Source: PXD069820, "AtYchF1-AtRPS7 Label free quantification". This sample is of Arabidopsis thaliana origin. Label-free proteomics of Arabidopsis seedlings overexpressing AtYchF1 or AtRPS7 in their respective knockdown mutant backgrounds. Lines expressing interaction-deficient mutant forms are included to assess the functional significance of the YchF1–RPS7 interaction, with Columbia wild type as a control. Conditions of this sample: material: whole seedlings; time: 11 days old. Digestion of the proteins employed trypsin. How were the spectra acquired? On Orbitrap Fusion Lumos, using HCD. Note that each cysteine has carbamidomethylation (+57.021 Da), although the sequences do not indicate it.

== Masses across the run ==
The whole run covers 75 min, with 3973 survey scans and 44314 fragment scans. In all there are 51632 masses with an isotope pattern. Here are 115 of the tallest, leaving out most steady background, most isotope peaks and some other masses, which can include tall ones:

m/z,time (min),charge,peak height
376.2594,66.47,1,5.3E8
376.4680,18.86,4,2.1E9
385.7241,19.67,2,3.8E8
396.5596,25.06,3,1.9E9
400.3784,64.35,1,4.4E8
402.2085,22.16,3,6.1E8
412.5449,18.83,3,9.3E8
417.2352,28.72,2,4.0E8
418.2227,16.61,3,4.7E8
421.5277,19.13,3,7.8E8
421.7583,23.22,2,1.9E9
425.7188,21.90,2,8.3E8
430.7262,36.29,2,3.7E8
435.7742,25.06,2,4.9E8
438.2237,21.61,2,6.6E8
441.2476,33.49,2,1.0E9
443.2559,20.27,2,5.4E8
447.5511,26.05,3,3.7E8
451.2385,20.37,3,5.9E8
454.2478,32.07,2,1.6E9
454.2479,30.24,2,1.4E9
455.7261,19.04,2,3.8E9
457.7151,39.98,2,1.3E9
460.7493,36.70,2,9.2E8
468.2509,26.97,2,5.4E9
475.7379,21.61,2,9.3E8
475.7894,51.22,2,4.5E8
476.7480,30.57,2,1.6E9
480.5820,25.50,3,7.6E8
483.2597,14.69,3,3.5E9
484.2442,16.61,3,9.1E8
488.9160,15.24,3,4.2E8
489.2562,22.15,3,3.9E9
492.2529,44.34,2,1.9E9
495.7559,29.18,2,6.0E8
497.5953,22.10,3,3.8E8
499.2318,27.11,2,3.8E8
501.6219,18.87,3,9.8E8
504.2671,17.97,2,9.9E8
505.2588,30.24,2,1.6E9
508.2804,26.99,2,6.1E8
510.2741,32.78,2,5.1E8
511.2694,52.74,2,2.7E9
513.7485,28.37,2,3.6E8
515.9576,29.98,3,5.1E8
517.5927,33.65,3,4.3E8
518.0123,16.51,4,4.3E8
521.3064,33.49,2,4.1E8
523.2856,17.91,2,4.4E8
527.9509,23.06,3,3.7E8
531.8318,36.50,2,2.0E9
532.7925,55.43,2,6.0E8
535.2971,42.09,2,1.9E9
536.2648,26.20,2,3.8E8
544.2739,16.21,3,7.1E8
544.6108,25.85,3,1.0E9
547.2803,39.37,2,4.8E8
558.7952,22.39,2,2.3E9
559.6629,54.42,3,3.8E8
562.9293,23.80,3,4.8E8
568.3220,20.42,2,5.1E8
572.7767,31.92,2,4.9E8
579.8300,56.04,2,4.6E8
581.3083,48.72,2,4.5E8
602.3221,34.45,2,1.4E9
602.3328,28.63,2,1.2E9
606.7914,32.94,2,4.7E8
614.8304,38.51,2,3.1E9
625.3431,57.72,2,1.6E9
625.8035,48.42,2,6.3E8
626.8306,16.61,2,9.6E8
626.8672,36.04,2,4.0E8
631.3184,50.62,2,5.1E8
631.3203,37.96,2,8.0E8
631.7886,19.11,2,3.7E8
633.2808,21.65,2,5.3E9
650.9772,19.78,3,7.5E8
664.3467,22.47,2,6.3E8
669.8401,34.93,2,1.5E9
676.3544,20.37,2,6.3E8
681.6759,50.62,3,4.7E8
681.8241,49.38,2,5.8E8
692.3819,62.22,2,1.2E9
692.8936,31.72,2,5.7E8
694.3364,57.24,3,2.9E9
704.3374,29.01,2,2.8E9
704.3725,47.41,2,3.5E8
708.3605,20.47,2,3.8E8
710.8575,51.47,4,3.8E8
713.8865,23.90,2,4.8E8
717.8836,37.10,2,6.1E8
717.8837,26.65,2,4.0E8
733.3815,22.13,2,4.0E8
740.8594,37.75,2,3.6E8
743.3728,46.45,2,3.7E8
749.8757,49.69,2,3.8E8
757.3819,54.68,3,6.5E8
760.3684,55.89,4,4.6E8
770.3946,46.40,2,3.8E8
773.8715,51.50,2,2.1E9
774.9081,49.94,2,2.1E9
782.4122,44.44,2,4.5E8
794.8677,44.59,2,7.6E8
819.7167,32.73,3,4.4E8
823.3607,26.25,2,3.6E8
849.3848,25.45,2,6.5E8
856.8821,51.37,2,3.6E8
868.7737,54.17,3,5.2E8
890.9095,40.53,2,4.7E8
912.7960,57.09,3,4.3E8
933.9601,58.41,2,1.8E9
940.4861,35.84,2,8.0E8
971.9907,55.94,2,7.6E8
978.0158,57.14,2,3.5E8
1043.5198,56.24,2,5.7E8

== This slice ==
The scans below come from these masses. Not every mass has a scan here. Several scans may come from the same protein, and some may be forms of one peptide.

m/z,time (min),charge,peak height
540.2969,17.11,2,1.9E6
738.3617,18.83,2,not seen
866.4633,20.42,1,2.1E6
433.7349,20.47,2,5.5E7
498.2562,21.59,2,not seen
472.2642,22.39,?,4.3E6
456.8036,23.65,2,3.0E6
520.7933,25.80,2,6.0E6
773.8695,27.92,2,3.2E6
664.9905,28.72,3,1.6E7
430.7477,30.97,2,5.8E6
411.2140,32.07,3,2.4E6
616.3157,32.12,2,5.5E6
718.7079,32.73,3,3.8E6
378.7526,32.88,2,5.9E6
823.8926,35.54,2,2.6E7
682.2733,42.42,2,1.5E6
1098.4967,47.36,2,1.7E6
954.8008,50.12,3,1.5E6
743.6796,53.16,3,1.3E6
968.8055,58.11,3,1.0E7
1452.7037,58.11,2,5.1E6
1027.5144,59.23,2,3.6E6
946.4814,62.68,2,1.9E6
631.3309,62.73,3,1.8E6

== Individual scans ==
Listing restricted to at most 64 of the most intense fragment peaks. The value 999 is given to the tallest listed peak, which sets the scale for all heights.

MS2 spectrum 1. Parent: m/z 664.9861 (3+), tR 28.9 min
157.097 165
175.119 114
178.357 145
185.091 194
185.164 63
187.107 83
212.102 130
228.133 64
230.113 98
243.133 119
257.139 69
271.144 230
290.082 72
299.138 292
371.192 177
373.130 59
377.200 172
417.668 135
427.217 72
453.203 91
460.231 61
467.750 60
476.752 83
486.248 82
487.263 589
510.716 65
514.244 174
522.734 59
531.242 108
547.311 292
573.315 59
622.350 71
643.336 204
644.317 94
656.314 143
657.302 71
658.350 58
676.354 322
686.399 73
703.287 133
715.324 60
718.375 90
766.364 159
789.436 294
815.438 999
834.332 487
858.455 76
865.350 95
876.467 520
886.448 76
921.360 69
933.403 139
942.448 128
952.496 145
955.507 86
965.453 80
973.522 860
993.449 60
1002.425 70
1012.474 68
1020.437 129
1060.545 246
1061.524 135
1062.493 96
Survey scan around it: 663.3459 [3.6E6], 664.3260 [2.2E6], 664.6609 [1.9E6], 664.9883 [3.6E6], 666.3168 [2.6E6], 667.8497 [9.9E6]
Candidate: MSKNEEDVSPSLEGLTEK
Certainty: fairly high
Annotation: 973.522 y9; 487.263 y9^2; 876.467 y8; 834.332 b7; 676.354 y6; 789.436 y7; 547.311 y5; 1060.545 y10; 185.091 internal SP; 371.192 internal VSPS; 377.200 y3; 157.097 internal SP-CO; 933.403 b8; 417.668 b7^2; 1020.437 b9; 243.133 internal LE; 955.507 y9-H2O; 187.107 internal VS; 858.455 y8-H2O; 427.217 internal PSLE; 1002.425 b9-H2O; 510.716 b9^2; 715.324 b13-NH3^2; 658.350 y6-H2O

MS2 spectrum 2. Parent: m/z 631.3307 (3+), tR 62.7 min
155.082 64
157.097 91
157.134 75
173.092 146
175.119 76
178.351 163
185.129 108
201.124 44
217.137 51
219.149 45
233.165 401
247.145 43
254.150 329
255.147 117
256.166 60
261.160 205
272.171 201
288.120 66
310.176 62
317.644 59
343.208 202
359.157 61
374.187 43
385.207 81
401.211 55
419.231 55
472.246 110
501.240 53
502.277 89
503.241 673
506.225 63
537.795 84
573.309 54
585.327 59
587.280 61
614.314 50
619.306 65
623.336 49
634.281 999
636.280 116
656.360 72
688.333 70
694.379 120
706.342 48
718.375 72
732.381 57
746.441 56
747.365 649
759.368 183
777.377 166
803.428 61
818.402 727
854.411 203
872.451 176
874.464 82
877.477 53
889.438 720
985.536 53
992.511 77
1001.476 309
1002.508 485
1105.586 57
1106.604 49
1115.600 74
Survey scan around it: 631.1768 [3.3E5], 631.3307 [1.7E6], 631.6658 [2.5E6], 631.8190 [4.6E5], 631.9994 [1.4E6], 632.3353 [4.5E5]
Candidate: ATVFATDAILAALMCAPR
Certainty: high
Annotation: 634.281 y5; 818.402 y7; 889.438 y8; 503.241 y4; 747.365 y6; 254.150 b3-H2O; 343.208 y3; 272.171 y2; 759.368 b8-H2O; 872.451 b9-H2O; 777.377 b8; 173.092 b2; 255.147 y2-NH3; 185.129 internal AI; 175.119 y1; 157.134 internal AI-CO; 1115.600 y10; 688.333 b7-H2O; 288.120 internal ATD; 155.082 b2-H2O; 359.157 internal ATDA; 256.166 internal LAA; 317.644 y5^2; 419.231 b4; 573.309 b6-H2O; 985.536 b10-H2O; 706.342 b7; 219.149 internal VF-CO; 201.124 internal TV; 374.187 y6^2; 247.145 internal VF

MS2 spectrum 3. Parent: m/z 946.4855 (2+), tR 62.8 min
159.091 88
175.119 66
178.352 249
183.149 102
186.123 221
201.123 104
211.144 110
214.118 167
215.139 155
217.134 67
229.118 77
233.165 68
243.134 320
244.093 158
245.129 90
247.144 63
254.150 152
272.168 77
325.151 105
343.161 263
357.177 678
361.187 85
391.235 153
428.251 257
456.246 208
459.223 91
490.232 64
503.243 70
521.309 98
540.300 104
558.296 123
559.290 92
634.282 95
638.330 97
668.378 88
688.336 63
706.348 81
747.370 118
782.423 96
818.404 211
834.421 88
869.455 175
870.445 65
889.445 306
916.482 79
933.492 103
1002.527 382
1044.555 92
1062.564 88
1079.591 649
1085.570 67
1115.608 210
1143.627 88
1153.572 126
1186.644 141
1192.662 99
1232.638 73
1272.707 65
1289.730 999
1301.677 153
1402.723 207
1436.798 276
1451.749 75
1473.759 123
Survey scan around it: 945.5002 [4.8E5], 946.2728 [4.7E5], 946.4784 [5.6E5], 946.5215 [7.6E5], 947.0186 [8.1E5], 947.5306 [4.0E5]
Same neutral mass as scan 2, at another charge and at about the same time. The peaks in common include scan 2's y1, y2, y4, y5, y6, y7, y8 and y10.
Candidate: ATVFATDAILAALMCAPR
Certainty: fairly high
Annotation: 1002.527 y9; 889.445 y8; 818.404 y7; 1115.608 y10; 1402.723 y13; 1301.677 y12; 254.150 b3-H2O; 1186.644 y11; 1473.759 y14; 747.370 y6; 634.282 y5; 706.348 b7; 272.168 y2; 503.243 y4; 175.119 y1; 688.336 b7-H2O

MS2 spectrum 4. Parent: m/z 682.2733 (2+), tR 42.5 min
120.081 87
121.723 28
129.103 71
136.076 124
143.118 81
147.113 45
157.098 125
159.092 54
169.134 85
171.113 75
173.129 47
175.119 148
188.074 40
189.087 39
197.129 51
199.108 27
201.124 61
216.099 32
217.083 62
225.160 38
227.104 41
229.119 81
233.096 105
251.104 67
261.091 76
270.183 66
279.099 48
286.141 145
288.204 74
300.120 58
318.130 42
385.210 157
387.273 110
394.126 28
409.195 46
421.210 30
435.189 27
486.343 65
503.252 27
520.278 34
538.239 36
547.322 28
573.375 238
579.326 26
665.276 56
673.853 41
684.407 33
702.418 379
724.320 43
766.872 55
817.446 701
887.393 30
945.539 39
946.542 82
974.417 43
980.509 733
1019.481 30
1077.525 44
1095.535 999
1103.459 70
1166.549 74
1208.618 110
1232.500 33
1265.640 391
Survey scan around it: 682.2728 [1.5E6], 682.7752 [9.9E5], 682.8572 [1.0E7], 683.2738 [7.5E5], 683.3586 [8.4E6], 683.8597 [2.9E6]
Candidate: MEESYWEMMK
Certainty: fairly high
Annotation: 136.076 immonium Y; 233.096 a2; 261.091 b2; 129.103 y1-H2O; 1103.459 y8; 159.092 immonium W; 409.195 y3; 147.113 y1; 724.320 y5; 974.417 y7; 538.239 y4; 1232.500 y9; 435.189 y6-H2O^2

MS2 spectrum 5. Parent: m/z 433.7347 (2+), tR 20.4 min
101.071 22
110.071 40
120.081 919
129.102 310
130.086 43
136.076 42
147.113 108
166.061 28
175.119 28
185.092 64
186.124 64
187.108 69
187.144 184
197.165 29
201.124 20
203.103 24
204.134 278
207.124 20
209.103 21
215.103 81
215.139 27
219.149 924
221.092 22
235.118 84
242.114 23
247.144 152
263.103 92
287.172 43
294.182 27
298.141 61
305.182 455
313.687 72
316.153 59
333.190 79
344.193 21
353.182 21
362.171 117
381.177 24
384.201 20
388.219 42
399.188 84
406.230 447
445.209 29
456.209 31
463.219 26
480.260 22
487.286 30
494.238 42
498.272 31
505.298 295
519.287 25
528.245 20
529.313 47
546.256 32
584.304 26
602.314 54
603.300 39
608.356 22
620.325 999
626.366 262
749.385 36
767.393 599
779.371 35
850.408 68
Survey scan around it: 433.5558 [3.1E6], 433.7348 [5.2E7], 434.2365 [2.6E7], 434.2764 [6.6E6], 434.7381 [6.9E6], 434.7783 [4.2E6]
Candidate: VFDVTTGK
Certainty: high
Annotation: 620.325 y6; 219.149 a2; 120.081 immonium F; 767.393 y7; 305.182 y3; 406.230 y4; 129.102 y1-H2O; 505.298 y5; 204.134 y2; 247.144 b2; 362.171 b3; 147.113 y1; 263.103 internal FD; 215.103 internal DV; 187.108 y2-NH3; 186.124 y2-H2O; 185.092 internal TT-H2O; 298.141 internal DVT-H2O; 316.153 internal DVT; 602.314 y6-H2O; 130.086 y1-NH3; 287.172 y3-H2O; 388.219 y4-H2O; 603.300 y6-NH3; 749.385 y7-H2O; 487.286 y5-H2O; 463.219 internal FDVT; 203.103 internal TT; 201.124 internal VT; 384.201 y7^2
Likely co-fragmented peptide: TLPHAMESVTGR, charge 3, m/z 433.56; its peaks: 175.119 y1; 215.139 b2; 333.190 y3; 519.287 y5; 779.371 y7; 850.408 y8

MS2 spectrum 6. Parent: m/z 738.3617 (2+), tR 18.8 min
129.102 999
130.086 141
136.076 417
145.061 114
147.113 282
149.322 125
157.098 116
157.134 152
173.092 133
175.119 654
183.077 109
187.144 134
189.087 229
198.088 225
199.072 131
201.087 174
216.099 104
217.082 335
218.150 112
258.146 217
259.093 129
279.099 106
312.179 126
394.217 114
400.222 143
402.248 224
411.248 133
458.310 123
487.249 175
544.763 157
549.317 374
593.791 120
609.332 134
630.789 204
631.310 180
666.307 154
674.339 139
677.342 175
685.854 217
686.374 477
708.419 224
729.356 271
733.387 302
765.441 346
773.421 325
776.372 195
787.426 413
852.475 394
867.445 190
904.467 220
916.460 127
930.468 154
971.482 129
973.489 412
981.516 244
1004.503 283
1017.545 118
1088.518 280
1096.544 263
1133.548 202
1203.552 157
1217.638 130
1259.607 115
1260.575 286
Candidate: EAEELKLEEEEK
Certainty: fairly high
Annotation: 129.102 y1-H2O; 147.113 y1; 729.356 prec-H2O^2; 904.467 y7; 258.146 y2-H2O; 776.372 y6; 201.087 b2; 130.086 y1-NH3; 173.092 a2; 1017.545 y8; 183.077 b2-H2O
Likely co-fragmented peptide: SEYDESGPSIVHR, charge 2, m/z 738.34; its peaks: 175.119 y1; 217.082 b2; 312.179 y2; 411.248 y3; 708.419 y6; 765.441 y7; 852.475 y8; 981.516 y9; 1096.544 y10; 1259.607 y11

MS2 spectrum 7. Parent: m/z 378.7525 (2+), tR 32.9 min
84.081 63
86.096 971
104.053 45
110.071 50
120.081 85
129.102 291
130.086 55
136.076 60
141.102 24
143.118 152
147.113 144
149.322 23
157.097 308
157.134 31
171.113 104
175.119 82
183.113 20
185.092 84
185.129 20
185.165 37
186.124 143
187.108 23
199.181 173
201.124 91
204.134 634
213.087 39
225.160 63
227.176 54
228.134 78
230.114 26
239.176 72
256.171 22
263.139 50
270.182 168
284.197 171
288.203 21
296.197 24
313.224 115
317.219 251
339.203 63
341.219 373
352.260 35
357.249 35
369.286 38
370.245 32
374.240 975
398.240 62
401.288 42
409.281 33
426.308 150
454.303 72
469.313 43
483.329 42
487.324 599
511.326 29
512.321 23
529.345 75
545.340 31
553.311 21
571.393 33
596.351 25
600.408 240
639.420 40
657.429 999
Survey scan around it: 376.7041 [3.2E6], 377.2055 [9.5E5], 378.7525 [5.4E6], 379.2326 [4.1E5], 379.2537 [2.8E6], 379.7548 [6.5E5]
Candidate: VGLIGLGK
Certainty: high
Annotation: 657.429 y7; 374.240 y4; 86.096 immonium L/I; 204.134 y2; 487.324 y5; 341.219 internal GLIG; 157.097 b2; 129.102 a2; 317.219 y3; 600.408 y6; 199.181 internal LI-CO; 284.197 internal GLI; 270.182 b3; 143.118 internal GL-CO; 147.113 y1; 186.124 y2-H2O; 171.113 internal GL; 228.134 internal GLG; 84.081 immonium K-NH3; 130.086 y1-NH3; 227.176 internal LI; 187.108 y2-NH3

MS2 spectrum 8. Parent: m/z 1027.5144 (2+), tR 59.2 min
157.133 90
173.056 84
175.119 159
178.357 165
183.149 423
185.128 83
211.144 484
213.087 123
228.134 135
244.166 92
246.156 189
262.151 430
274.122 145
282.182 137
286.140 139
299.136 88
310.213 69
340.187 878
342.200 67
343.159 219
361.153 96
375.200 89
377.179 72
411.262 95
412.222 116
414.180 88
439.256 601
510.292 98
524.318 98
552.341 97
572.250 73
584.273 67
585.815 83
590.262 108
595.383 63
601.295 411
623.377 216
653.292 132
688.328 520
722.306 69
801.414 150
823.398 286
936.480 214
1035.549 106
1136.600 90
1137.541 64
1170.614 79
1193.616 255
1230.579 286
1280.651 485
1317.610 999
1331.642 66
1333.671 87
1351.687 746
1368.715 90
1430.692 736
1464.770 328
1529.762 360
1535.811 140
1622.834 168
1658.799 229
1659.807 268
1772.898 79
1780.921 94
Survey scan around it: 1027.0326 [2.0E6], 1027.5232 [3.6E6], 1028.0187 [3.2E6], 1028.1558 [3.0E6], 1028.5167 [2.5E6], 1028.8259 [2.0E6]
Candidate: LCSASAIASGTVLGLFEDSR
Certainty: high
Annotation: 1351.687 y13; 1280.651 y12; 262.151 y2; 1464.770 y14; 823.398 y7; 1193.616 y11; 936.480 y8; 1622.834 y16; 175.119 y1; 274.122 b2; 1535.811 y15; 653.292 y5; 590.262 b6; 1035.549 y9; 361.153 b3; 1780.921 y18; 1136.600 y10; 414.180 b4-H2O; 1333.671 y13-H2O; 572.250 b6-H2O; 377.179 y3

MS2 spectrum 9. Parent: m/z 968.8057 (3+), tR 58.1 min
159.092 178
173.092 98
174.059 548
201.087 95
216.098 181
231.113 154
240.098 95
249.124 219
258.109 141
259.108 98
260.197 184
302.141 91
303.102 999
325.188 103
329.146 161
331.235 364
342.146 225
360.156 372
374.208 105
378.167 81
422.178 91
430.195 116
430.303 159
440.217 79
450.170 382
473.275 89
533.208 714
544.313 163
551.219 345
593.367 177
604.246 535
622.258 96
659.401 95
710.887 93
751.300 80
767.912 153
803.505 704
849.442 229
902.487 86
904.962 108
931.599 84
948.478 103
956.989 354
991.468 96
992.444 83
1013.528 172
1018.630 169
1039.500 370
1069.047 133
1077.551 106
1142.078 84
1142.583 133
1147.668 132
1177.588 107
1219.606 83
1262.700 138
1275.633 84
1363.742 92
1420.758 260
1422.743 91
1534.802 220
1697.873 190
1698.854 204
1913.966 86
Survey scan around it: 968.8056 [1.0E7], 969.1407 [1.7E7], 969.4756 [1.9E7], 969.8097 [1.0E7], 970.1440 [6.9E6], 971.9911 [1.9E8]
Candidate: [Acetyl]-MEFTAEQLSQYNGTDESKPIYVAIK
Certainty: high
Annotation: 303.102 b2; 533.208 b4-H2O; 803.505 y7; 174.059 b1; 604.246 b5-H2O; 450.170 b3; 360.156 internal EFT-H2O; 331.235 y3; 956.989 y17^2; 551.219 b4; 1420.758 y13; 849.442 y15^2; 1534.802 y14; 249.124 internal FT; 1697.873 y15; 260.197 y2; 216.098 internal SQ; 593.367 y5; 1013.528 y18^2; 1018.630 y9; 544.313 internal PIYVA; 329.146 internal AEQ; 430.303 y4; 231.113 internal FT-H2O; 767.912 y14^2; 258.109 internal EQ; 1262.700 y11; 1069.047 y19-NH3^2; 1142.583 y20^2 iso1; 1147.668 y10; 430.195 internal TAEQ; 904.962 y16-NH3^2; 1177.588 y21^2; 1077.551 y19^2; 374.208 internal PIY; 948.478 y17-NH3^2; 173.092 internal TA; 622.258 b5; 240.098 internal EQ-H2O; 201.087 internal AE; 710.887 y13^2; 1363.742 y12; 422.178 a3; 473.275 internal PIYV; 931.599 y8; 1142.078 y20^2; 992.444 b8; 1219.606 y22-NH3^2; 378.167 internal EFT; 751.300 b6

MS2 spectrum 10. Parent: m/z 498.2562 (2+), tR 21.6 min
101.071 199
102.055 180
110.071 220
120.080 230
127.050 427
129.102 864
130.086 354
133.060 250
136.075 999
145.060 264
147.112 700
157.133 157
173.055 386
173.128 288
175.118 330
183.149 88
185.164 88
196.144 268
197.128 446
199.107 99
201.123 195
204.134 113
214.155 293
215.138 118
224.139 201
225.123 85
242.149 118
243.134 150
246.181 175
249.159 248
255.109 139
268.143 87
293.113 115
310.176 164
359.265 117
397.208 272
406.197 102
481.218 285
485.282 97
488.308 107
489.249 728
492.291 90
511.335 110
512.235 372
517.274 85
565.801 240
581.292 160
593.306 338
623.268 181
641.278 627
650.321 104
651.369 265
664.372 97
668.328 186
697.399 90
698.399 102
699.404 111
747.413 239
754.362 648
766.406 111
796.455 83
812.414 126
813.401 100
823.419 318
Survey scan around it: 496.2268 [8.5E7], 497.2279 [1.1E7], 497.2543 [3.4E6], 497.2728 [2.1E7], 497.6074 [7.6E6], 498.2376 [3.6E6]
Candidate: QLLEDSYK
Certainty: high
Annotation: 136.075 immonium Y; 129.102 y1-H2O; 489.249 prec-H2O^2; 147.112 y1; 754.362 y6; 641.278 y5; 512.235 y4; 130.086 y1-NH3; 214.155 a2; 397.208 y3; 224.139 b2-H2O; 101.071 a1; 668.328 b6-H2O; 623.268 y5-H2O; 102.055 immonium E; 310.176 y2; 581.292 b5-H2O; 243.134 internal LE; 242.149 b2; 215.138 internal LE-CO; 225.123 b2-NH3

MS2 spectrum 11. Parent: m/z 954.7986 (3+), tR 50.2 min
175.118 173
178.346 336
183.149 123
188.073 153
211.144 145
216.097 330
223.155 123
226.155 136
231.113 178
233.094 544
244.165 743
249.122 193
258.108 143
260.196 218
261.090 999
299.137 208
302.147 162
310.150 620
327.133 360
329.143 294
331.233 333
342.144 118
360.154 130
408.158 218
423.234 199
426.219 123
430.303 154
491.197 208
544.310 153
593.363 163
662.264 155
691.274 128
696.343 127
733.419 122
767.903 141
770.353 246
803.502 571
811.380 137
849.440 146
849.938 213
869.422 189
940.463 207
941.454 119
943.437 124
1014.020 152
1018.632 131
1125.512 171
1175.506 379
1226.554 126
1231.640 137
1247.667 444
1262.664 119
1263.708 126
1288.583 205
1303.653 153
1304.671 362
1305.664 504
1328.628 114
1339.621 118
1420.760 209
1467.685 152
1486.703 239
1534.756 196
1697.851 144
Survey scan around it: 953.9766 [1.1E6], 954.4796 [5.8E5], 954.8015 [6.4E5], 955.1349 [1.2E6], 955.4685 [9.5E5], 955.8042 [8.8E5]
Compared with scan 9, this peptide measures about 42.02 Da lighter. The peaks in common include that scan's y4, y5, y7, y9, y13, y14^2, y15 and y15^2. Moved by the same mass: that scan's b3 to 408.158.
Candidate: MEFTAEQLSQYNGTDESKPIYVAIK
Certainty: fairly high
Annotation: 261.090 b2; 803.502 y7; 233.094 a2; 331.233 y3; 329.143 internal AEQ; 408.158 b3; 260.196 y2; 849.938 y15^2 iso1; 1420.760 y13; 491.197 b4-H2O; 593.363 y5; 430.303 y4; 544.310 internal PIYVA; 849.440 y15^2; 1697.851 y15; 767.903 y14^2; 1018.632 y9; 691.274 b6-H2O
Likely co-fragmented peptide: ATHICLDCGFIYTLPK, charge 2, m/z 954.97; its peaks: 244.165 y2; 310.150 b3; 423.234 b4; 696.343 b6; 1288.583 b11; 1486.703 y12

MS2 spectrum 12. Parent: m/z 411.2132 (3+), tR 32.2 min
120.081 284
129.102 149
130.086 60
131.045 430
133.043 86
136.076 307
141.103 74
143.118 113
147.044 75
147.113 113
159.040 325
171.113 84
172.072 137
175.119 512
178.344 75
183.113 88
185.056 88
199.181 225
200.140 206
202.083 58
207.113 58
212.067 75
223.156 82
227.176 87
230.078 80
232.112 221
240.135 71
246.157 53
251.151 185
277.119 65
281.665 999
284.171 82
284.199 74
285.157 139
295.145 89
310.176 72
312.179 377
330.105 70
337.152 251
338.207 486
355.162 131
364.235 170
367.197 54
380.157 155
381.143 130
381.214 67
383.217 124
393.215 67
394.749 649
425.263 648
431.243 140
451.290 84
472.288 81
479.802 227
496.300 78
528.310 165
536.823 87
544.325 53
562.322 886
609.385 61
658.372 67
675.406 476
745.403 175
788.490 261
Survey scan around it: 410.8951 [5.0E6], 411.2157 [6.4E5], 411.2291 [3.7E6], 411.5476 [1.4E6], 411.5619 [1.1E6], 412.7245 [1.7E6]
Candidate: NLCVSNIFHK
Certainty: fairly high
Annotation: 120.081 immonium F; 200.140 a2; 745.403 y6; 129.102 y1-H2O; 431.243 y3; 147.113 y1; 133.043 immonium C(cam); 284.171 y2; 658.372 y5; 130.086 y1-NH3; 544.325 y4

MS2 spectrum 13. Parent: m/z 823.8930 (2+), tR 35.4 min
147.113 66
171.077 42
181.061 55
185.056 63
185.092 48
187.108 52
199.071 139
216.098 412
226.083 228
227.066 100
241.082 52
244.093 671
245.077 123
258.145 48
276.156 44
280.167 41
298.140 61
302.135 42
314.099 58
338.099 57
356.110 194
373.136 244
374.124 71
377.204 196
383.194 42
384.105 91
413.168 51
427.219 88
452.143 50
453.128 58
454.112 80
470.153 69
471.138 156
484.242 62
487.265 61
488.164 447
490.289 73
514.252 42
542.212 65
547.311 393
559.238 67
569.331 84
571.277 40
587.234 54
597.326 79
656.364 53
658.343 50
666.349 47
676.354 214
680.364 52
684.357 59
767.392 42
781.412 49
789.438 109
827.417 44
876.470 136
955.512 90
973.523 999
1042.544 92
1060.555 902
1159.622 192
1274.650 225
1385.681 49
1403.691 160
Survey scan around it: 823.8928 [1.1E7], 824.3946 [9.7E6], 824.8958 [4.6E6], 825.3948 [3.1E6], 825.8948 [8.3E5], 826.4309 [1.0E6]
Relative to scan 1, this peptide measures about 346.17 Da lighter. Shared peaks include that scan's y3, y5, y6, y7, y8, y9, y9^2 and y10. Shifted by that mass: that scan's b7 to 488.164 (b4 here), b8 to 587.234 (b5 here).
Candidate: NEEDVSPSLEGLTEK
Certainty: high
Annotation: 973.523 y9; 1060.555 y10; 244.093 b2; 488.164 b4; 216.098 a2; 547.311 y5; 373.136 b3; 226.083 b2-H2O; 1274.650 y12; 676.354 y6; 377.204 y3; 356.110 b3-NH3; 1159.622 y11; 1403.691 y13; 471.138 b4-NH3; 876.470 y8; 245.077 internal ED; 789.438 y7; 227.066 b2-NH3; 1042.544 y10-H2O; 955.512 y9-H2O; 427.219 internal PSLE; 597.326 internal PSLEGL; 490.289 y4; 374.124 internal EED; 470.153 b4-H2O; 559.238 a5; 147.113 y1; 484.242 internal PSLEG; 487.265 y9^2; 587.234 b5; 187.108 internal VS; 658.343 y6-H2O; 1385.681 y13-H2O; 185.092 internal SP; 258.145 y2-H2O; 276.156 y2; 302.135 internal DVS

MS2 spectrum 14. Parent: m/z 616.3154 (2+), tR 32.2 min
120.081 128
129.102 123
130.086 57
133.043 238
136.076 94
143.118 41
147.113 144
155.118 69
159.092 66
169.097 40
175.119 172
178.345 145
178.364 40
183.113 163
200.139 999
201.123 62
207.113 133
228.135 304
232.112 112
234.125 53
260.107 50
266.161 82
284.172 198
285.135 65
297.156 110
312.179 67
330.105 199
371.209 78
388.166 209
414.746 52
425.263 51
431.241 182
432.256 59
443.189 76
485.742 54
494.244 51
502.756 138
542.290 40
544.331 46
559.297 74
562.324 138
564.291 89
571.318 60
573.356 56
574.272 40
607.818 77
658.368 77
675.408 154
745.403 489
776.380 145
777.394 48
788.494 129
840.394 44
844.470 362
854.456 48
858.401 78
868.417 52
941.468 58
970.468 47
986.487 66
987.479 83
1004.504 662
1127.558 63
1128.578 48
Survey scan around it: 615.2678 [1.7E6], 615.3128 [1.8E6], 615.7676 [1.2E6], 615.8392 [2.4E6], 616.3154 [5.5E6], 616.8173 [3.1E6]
The same neutral mass as scan 12, at another charge and at about the same time. Shared peaks include scan 12's y1, y2, y3, y4, y5 and y6.
Candidate: NLCVSNIFHK
Certainty: high
Annotation: 200.139 a2; 1004.504 y8; 745.403 y6; 844.470 y7; 228.135 b2; 133.043 immonium C(cam); 388.166 b3; 284.172 y2; 431.241 y3; 147.113 y1; 502.756 y8^2; 120.081 immonium F; 129.102 y1-H2O; 232.112 internal CV-CO; 987.479 y8-NH3; 266.161 y2-H2O; 658.368 y5; 559.297 y9^2; 986.487 y8-H2O; 285.135 internal FH; 130.086 y1-NH3; 494.244 y8-NH3^2; 260.107 internal CV; 544.331 y4; 574.272 b5

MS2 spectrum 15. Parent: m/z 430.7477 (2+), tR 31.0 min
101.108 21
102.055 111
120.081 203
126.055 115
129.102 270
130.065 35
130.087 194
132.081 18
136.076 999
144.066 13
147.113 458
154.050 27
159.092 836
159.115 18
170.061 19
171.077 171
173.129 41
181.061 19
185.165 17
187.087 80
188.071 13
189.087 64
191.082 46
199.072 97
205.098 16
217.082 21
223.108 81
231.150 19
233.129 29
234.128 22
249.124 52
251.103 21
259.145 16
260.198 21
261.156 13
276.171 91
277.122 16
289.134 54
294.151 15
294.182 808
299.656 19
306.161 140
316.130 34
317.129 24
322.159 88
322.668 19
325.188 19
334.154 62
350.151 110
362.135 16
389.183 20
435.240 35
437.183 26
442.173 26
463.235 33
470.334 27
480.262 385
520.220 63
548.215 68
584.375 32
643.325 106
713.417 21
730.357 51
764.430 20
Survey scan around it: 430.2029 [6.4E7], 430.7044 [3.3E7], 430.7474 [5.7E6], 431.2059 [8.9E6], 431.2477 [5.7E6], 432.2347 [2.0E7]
Candidate: FENPILK
Certainty: high
Annotation: 147.113 y1; 129.102 y1-H2O; 120.081 immonium F; 130.087 y1-NH3; 102.055 immonium E; 249.124 a2; 584.375 y5; 470.334 y4; 713.417 y6; 101.108 immonium K; 260.198 y2; 277.122 b2

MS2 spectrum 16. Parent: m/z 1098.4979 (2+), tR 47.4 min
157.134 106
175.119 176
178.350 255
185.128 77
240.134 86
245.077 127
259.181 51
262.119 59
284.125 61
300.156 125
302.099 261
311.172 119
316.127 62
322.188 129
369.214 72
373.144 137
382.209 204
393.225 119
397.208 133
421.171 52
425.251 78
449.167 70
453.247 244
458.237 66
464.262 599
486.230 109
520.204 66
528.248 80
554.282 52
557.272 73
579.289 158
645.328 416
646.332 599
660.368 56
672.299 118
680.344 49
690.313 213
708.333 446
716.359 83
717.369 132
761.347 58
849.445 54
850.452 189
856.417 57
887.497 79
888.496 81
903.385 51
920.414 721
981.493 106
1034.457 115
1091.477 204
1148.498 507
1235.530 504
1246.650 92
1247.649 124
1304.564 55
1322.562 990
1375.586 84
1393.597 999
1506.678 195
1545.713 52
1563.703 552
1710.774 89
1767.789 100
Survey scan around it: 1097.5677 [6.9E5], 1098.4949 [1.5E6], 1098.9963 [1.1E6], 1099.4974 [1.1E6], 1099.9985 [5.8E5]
Candidate: AIDEGFGLASSGGNPDEDAAFR
Certainty: high
Annotation: 1393.597 y14; 1322.562 y13; 920.414 y8; 464.262 y4; 1563.703 y16; 1148.498 y11; 1235.530 y12; 708.333 y6; 302.099 internal DEG; 690.313 b7; 1091.477 y10; 1506.678 y15; 175.119 y1; 579.289 y5; 322.188 y2; 245.077 internal DE; 300.156 b3; 393.225 y3; 672.299 b7-H2O; 1034.457 y9; 157.134 a2; 1767.789 y18; 1710.774 y17; 1375.586 y14-H2O; 185.128 b2; 449.167 internal DEGF; 316.127 internal SGGN; 262.119 internal GFG; 856.417 b9-H2O; 903.385 y8-NH3

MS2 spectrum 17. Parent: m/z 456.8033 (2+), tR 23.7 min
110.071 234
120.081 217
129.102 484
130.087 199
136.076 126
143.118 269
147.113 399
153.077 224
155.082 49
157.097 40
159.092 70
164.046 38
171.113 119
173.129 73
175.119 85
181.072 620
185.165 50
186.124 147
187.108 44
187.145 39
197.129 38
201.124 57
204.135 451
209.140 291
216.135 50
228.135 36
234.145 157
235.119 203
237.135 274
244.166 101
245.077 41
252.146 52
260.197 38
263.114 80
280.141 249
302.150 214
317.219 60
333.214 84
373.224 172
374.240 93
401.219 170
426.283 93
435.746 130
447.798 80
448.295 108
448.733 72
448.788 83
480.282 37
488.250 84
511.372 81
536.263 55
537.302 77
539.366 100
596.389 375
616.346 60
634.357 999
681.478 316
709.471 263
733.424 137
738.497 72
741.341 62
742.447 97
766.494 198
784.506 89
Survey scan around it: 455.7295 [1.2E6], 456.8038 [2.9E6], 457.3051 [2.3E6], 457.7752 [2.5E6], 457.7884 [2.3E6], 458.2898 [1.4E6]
Relative to scan 7, the neutral mass is about 156.10 Da heavier. Recurring here: that scan's y1, y2, y3 and y4. Shifted by that mass: that scan's b3 to 426.283 (b4 here).
Candidate: RVGLIGLGK
Certainty: high
Annotation: 129.102 y1-H2O; 204.135 y2; 147.113 y1; 596.389 b6; 681.478 a7; 709.471 b7; 130.087 y1-NH3; 766.494 b8; 186.124 y2-H2O; 448.295 prec-NH3^2; 244.166 y5^2; 539.366 b5; 374.240 y4; 426.283 b4; 511.372 a5; 447.798 prec-H2O^2; 738.497 a8; 317.219 y3; 187.108 y2-NH3; 228.135 internal GLG

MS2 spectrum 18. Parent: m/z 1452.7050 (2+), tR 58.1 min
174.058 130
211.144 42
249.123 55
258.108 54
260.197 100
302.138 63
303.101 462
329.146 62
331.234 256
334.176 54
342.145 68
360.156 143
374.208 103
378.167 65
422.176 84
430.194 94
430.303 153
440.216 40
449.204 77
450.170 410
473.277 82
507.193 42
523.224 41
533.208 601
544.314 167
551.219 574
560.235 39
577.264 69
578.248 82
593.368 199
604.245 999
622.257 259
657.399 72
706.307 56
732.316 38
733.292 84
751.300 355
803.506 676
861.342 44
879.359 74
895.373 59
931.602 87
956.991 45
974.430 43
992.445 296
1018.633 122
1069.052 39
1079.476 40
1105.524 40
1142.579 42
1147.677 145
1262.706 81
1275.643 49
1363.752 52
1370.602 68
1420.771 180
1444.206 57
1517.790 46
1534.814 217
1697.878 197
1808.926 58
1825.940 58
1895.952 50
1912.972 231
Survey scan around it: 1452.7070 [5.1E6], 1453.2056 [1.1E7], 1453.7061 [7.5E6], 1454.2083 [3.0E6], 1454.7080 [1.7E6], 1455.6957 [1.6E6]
The same neutral mass as scan 9, at another charge and at about the same time. The peaks in common include scan 9's y9, y10, y11, y12, y13, y14, y15 and y17^2.
Candidate: [Acetyl]-MEFTAEQLSQYNGTDESKPIYVAIK
Certainty: high
Annotation: 604.245 b5-H2O; 803.506 y7; 533.208 b4-H2O; 551.219 b4; 303.101 b2; 450.170 b3; 751.300 b6; 992.445 b8; 622.257 b5; 331.234 y3; 1912.972 y17; 1534.814 y14; 593.368 y5; 1697.878 y15; 1420.771 y13; 544.314 internal PIYVA; 430.303 y4; 1147.677 y10; 360.156 internal EFT-H2O; 174.058 b1; 1018.633 y9; 374.208 internal PIY; 260.197 y2; 430.194 internal TAEQ; 931.602 y8; 422.176 a3; 733.292 b6-H2O; 473.277 internal PIYV; 1262.706 y11; 449.204 internal EFTA; 879.359 b7; 657.399 internal PIYVAI; 1370.602 b11; 378.167 internal EFT; 302.138 internal TAE; 329.146 internal AEQ; 1825.940 y16; 1808.926 y16-NH3; 1444.206 prec-NH3^2; 249.123 internal FT; 258.108 internal EQ; 334.176 internal YVA; 1363.752 y12; 1895.952 y17-NH3; 1517.790 y14-NH3; 956.991 y17^2; 861.342 b7-H2O; 974.430 b8-H2O; 211.144 internal PI; 523.224 a4; 1079.476 b9; 1069.052 y19-NH3^2

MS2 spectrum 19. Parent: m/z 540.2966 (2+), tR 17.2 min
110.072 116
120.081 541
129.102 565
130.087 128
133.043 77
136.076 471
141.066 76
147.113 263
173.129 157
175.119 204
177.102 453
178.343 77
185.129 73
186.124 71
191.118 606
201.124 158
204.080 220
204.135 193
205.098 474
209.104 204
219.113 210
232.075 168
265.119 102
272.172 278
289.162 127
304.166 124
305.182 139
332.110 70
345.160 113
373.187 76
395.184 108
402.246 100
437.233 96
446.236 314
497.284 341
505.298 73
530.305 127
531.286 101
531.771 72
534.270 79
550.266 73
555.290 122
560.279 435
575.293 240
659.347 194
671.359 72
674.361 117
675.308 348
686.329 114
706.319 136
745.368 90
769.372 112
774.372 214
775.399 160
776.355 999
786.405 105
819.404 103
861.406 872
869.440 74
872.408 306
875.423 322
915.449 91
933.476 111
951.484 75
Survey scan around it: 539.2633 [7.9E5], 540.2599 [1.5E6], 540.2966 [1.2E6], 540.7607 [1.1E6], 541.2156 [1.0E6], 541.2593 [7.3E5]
Relative to scan 5, this peptide measures about 213.12 Da heavier. Recurring here: scan 5's y1, y2, y3 and y5. Moved by the same mass: scan 5's b3 to 575.293 (b5 here).
Candidate: GRVFDVTTGK
Certainty: high
Annotation: 129.102 y1-H2O; 120.081 immonium F; 147.113 y1; 575.293 b5; 204.135 y2; 305.182 y3; 130.087 y1-NH3; 674.361 b6; 933.476 b9; 531.286 prec-H2O^2; 505.298 y5; 186.124 y2-H2O
Likely co-fragmented peptide: AFSDEQINR, charge 2, m/z 540.26; its peaks: 175.119 y1; 219.113 b2; 289.162 y2; 402.246 y3; 530.305 y4; 659.347 y5; 774.372 y6; 861.406 y7

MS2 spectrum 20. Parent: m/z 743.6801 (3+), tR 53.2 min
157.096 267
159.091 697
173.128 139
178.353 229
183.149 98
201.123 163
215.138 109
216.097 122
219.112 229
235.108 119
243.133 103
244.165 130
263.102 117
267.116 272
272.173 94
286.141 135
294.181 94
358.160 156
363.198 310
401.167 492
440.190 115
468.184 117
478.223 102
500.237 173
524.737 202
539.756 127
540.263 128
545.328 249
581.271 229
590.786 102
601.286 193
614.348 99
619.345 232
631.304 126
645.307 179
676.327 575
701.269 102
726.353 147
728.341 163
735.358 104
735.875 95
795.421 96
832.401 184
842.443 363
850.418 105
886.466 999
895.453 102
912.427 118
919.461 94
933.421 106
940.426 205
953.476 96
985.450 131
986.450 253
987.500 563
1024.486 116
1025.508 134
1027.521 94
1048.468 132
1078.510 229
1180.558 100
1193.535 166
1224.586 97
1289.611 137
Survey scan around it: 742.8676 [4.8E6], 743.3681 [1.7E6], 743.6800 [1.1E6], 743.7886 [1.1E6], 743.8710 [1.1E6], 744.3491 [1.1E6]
Candidate: no confident match

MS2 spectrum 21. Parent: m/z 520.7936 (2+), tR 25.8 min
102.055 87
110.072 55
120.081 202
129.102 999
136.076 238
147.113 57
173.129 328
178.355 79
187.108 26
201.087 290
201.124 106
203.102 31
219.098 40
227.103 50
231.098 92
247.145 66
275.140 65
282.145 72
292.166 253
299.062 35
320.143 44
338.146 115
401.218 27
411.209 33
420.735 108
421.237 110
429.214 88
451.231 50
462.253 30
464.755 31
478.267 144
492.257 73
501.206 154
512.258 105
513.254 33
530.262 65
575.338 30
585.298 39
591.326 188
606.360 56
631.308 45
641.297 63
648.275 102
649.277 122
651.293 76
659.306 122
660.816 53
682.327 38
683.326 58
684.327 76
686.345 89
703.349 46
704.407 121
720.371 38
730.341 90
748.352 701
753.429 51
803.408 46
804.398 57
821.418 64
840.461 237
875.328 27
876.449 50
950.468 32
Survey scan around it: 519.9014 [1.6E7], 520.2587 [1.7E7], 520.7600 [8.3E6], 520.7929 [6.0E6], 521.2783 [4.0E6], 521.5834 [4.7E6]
Candidate: SLSFKPSFK
Certainty: high
Annotation: 129.102 y1-H2O; 173.129 a2; 840.461 y7; 120.081 immonium F; 478.267 y4; 421.237 y7^2 iso1; 420.735 y7^2; 201.124 b2; 147.113 y1; 606.360 y5; 753.429 y6

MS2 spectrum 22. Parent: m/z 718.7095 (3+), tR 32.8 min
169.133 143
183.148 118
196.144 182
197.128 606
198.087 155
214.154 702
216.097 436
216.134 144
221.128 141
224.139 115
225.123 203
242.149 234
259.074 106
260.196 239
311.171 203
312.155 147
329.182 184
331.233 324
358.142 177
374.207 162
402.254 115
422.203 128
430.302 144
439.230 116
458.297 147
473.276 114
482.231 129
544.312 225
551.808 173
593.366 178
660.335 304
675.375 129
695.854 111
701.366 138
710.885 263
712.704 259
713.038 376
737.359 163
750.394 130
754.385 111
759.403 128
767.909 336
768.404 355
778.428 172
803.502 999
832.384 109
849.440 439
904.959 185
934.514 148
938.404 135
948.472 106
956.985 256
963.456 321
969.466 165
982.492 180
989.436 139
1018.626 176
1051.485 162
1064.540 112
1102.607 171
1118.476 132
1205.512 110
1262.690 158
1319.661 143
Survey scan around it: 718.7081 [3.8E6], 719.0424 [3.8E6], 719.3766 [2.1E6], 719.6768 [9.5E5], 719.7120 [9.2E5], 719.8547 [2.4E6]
Against scan 11, the neutral mass is about 708.27 Da lighter. Recurring here: that scan's y2, y3, y4, y5, y7, y9, y14^2 and y15^2.
Candidate: QLSQYNGTDESKPIYVAIK
Certainty: high
Annotation: 803.502 y7; 214.154 a2; 849.440 y15^2; 216.097 internal SQ; 713.038 prec-NH3^3; 768.404 y14^2 iso1; 767.909 y14^2; 331.233 y3; 710.885 y13^2; 712.704 prec-H2O^3; 956.985 y17^2; 260.196 y2; 242.149 b2; 544.312 internal PIYVA; 311.171 b3-H2O; 225.123 b2-NH3; 904.959 y16-NH3^2; 329.182 b3; 593.366 y5; 1018.626 y9; 374.207 internal PIY; 1262.690 y11; 198.087 internal SQ-H2O; 312.155 b3-NH3; 216.134 internal SK; 430.302 y4; 989.436 b9-H2O; 1118.476 b10-H2O; 439.230 b4-H2O; 224.139 b2-H2O; 402.254 y7^2; 473.276 internal PIYV; 1205.512 b11-H2O; 948.472 y17-NH3^2

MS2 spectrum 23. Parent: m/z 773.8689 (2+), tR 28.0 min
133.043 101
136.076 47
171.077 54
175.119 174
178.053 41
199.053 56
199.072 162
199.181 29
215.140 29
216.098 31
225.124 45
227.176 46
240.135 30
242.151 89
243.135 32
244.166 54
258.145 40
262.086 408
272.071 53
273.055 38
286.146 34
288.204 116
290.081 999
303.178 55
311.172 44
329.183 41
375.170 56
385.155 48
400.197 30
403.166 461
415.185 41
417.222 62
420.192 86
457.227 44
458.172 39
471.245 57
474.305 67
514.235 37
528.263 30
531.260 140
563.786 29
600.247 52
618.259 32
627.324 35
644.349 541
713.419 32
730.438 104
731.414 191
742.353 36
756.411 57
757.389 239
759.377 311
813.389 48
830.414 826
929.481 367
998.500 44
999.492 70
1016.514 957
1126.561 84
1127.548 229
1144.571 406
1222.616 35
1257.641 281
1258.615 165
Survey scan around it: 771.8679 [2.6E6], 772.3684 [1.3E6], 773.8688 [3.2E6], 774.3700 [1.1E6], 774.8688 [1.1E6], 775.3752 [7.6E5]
Candidate: CELQSVADLNNQR
Certainty: high
Annotation: 290.081 b2; 1016.514 y9; 830.414 y7; 644.349 y5; 403.166 b3; 262.086 a2; 1144.571 y10; 929.481 y8; 759.377 y6; 1127.548 y10-NH3; 175.119 y1; 531.260 y4; 133.043 a1; 242.151 internal LQ; 1126.561 y10-H2O; 999.492 y9-NH3; 417.222 y3; 375.170 a3; 303.178 y2; 272.071 b2-H2O; 600.247 b5-H2O; 385.155 b3-H2O; 813.389 y7-NH3; 225.124 internal EL-H2O; 311.172 internal LQS-H2O; 998.500 y9-H2O; 329.183 internal LQS; 258.145 internal SVA; 514.235 y4-NH3; 742.353 y6-NH3; 627.324 y5-NH3; 243.135 internal EL; 618.259 b5; 216.098 internal QS; 400.197 y3-NH3; 240.135 internal SVA-H2O; 215.140 internal EL-CO; 563.786 y10-H2O^2

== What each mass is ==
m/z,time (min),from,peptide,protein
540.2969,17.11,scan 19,GRVFDVTTGK,MP3
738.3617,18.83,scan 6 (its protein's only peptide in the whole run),EAEELKLEEEEK,At4g27120 (rests on one peptide)
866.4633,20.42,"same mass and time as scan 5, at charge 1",VFDVTTGK,MP3
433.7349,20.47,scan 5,VFDVTTGK,MP3
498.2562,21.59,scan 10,QLLEDSYK,At1g47710
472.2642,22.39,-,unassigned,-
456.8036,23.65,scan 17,RVGLIGLGK,LAP2 (or a close relative)
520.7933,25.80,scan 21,SLSFKPSFK,At1g47710 (or a close relative)
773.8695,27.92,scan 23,CELQSVADLNNQR,TIF3D1
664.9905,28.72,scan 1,MSKNEEDVSPSLEGLTEK,MP3
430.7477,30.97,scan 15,FENPILK,LAP2 (or a close relative)
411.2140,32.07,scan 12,NLCVSNIFHK,At1g47710
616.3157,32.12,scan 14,NLCVSNIFHK,At1g47710
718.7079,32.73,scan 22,QLSQYNGTDESKPIYVAIK,MP3
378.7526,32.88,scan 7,VGLIGLGK,LAP2 (or a close relative)
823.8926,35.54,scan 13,NEEDVSPSLEGLTEK,MP3
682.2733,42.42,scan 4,MEESYWEMMK,LAP2 (or a close relative)
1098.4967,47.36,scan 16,AIDEGFGLASSGGNPDEDAAFR,TIF3D1
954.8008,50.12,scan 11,MEFTAEQLSQYNGTDESKPIYVAIK,MP3
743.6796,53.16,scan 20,unassigned,-
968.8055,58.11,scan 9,[Acetyl]-MEFTAEQLSQYNGTDESKPIYVAIK,MP3
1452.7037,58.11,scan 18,[Acetyl]-MEFTAEQLSQYNGTDESKPIYVAIK,MP3
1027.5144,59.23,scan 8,LCSASAIASGTVLGLFEDSR,LAP2
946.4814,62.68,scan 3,ATVFATDAILAALMCAPR,TIF3D1
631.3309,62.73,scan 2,ATVFATDAILAALMCAPR,TIF3D1

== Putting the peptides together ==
- Scans 1, 5, 9, 11, 13, 18, 19 and 22: 6 peptides of Probable steroid-binding protein 3 (MP3, Q9SK39). These scans cover residues 1-35 and 59-76 of its 100 residues.
- Scans 2, 3, 16 and 23: 3 peptides of Eukaryotic translation initiation factor 3 subunit D (TIF3D1, P56820). These scans cover residues 90-111, 267-284 and 396-408 of its 591 residues.
- Scans 4, 7, 8, 15 and 17: 5 peptides of Leucine aminopeptidase 2, chloroplastic (LAP2, Q944P7). These scans cover residues 113-119, 157-165, 208-227 and 506-515 of its 583 residues. 4 of the peptides could also come from a close relative.
- Scans 10, 12, 14 and 21: 3 peptides of Serpin-ZX (At1g47710, Q9S7T8). These scans cover residues 103-119 and 319-328 of its 391 residues. 1 of the peptides could also come from a close relative.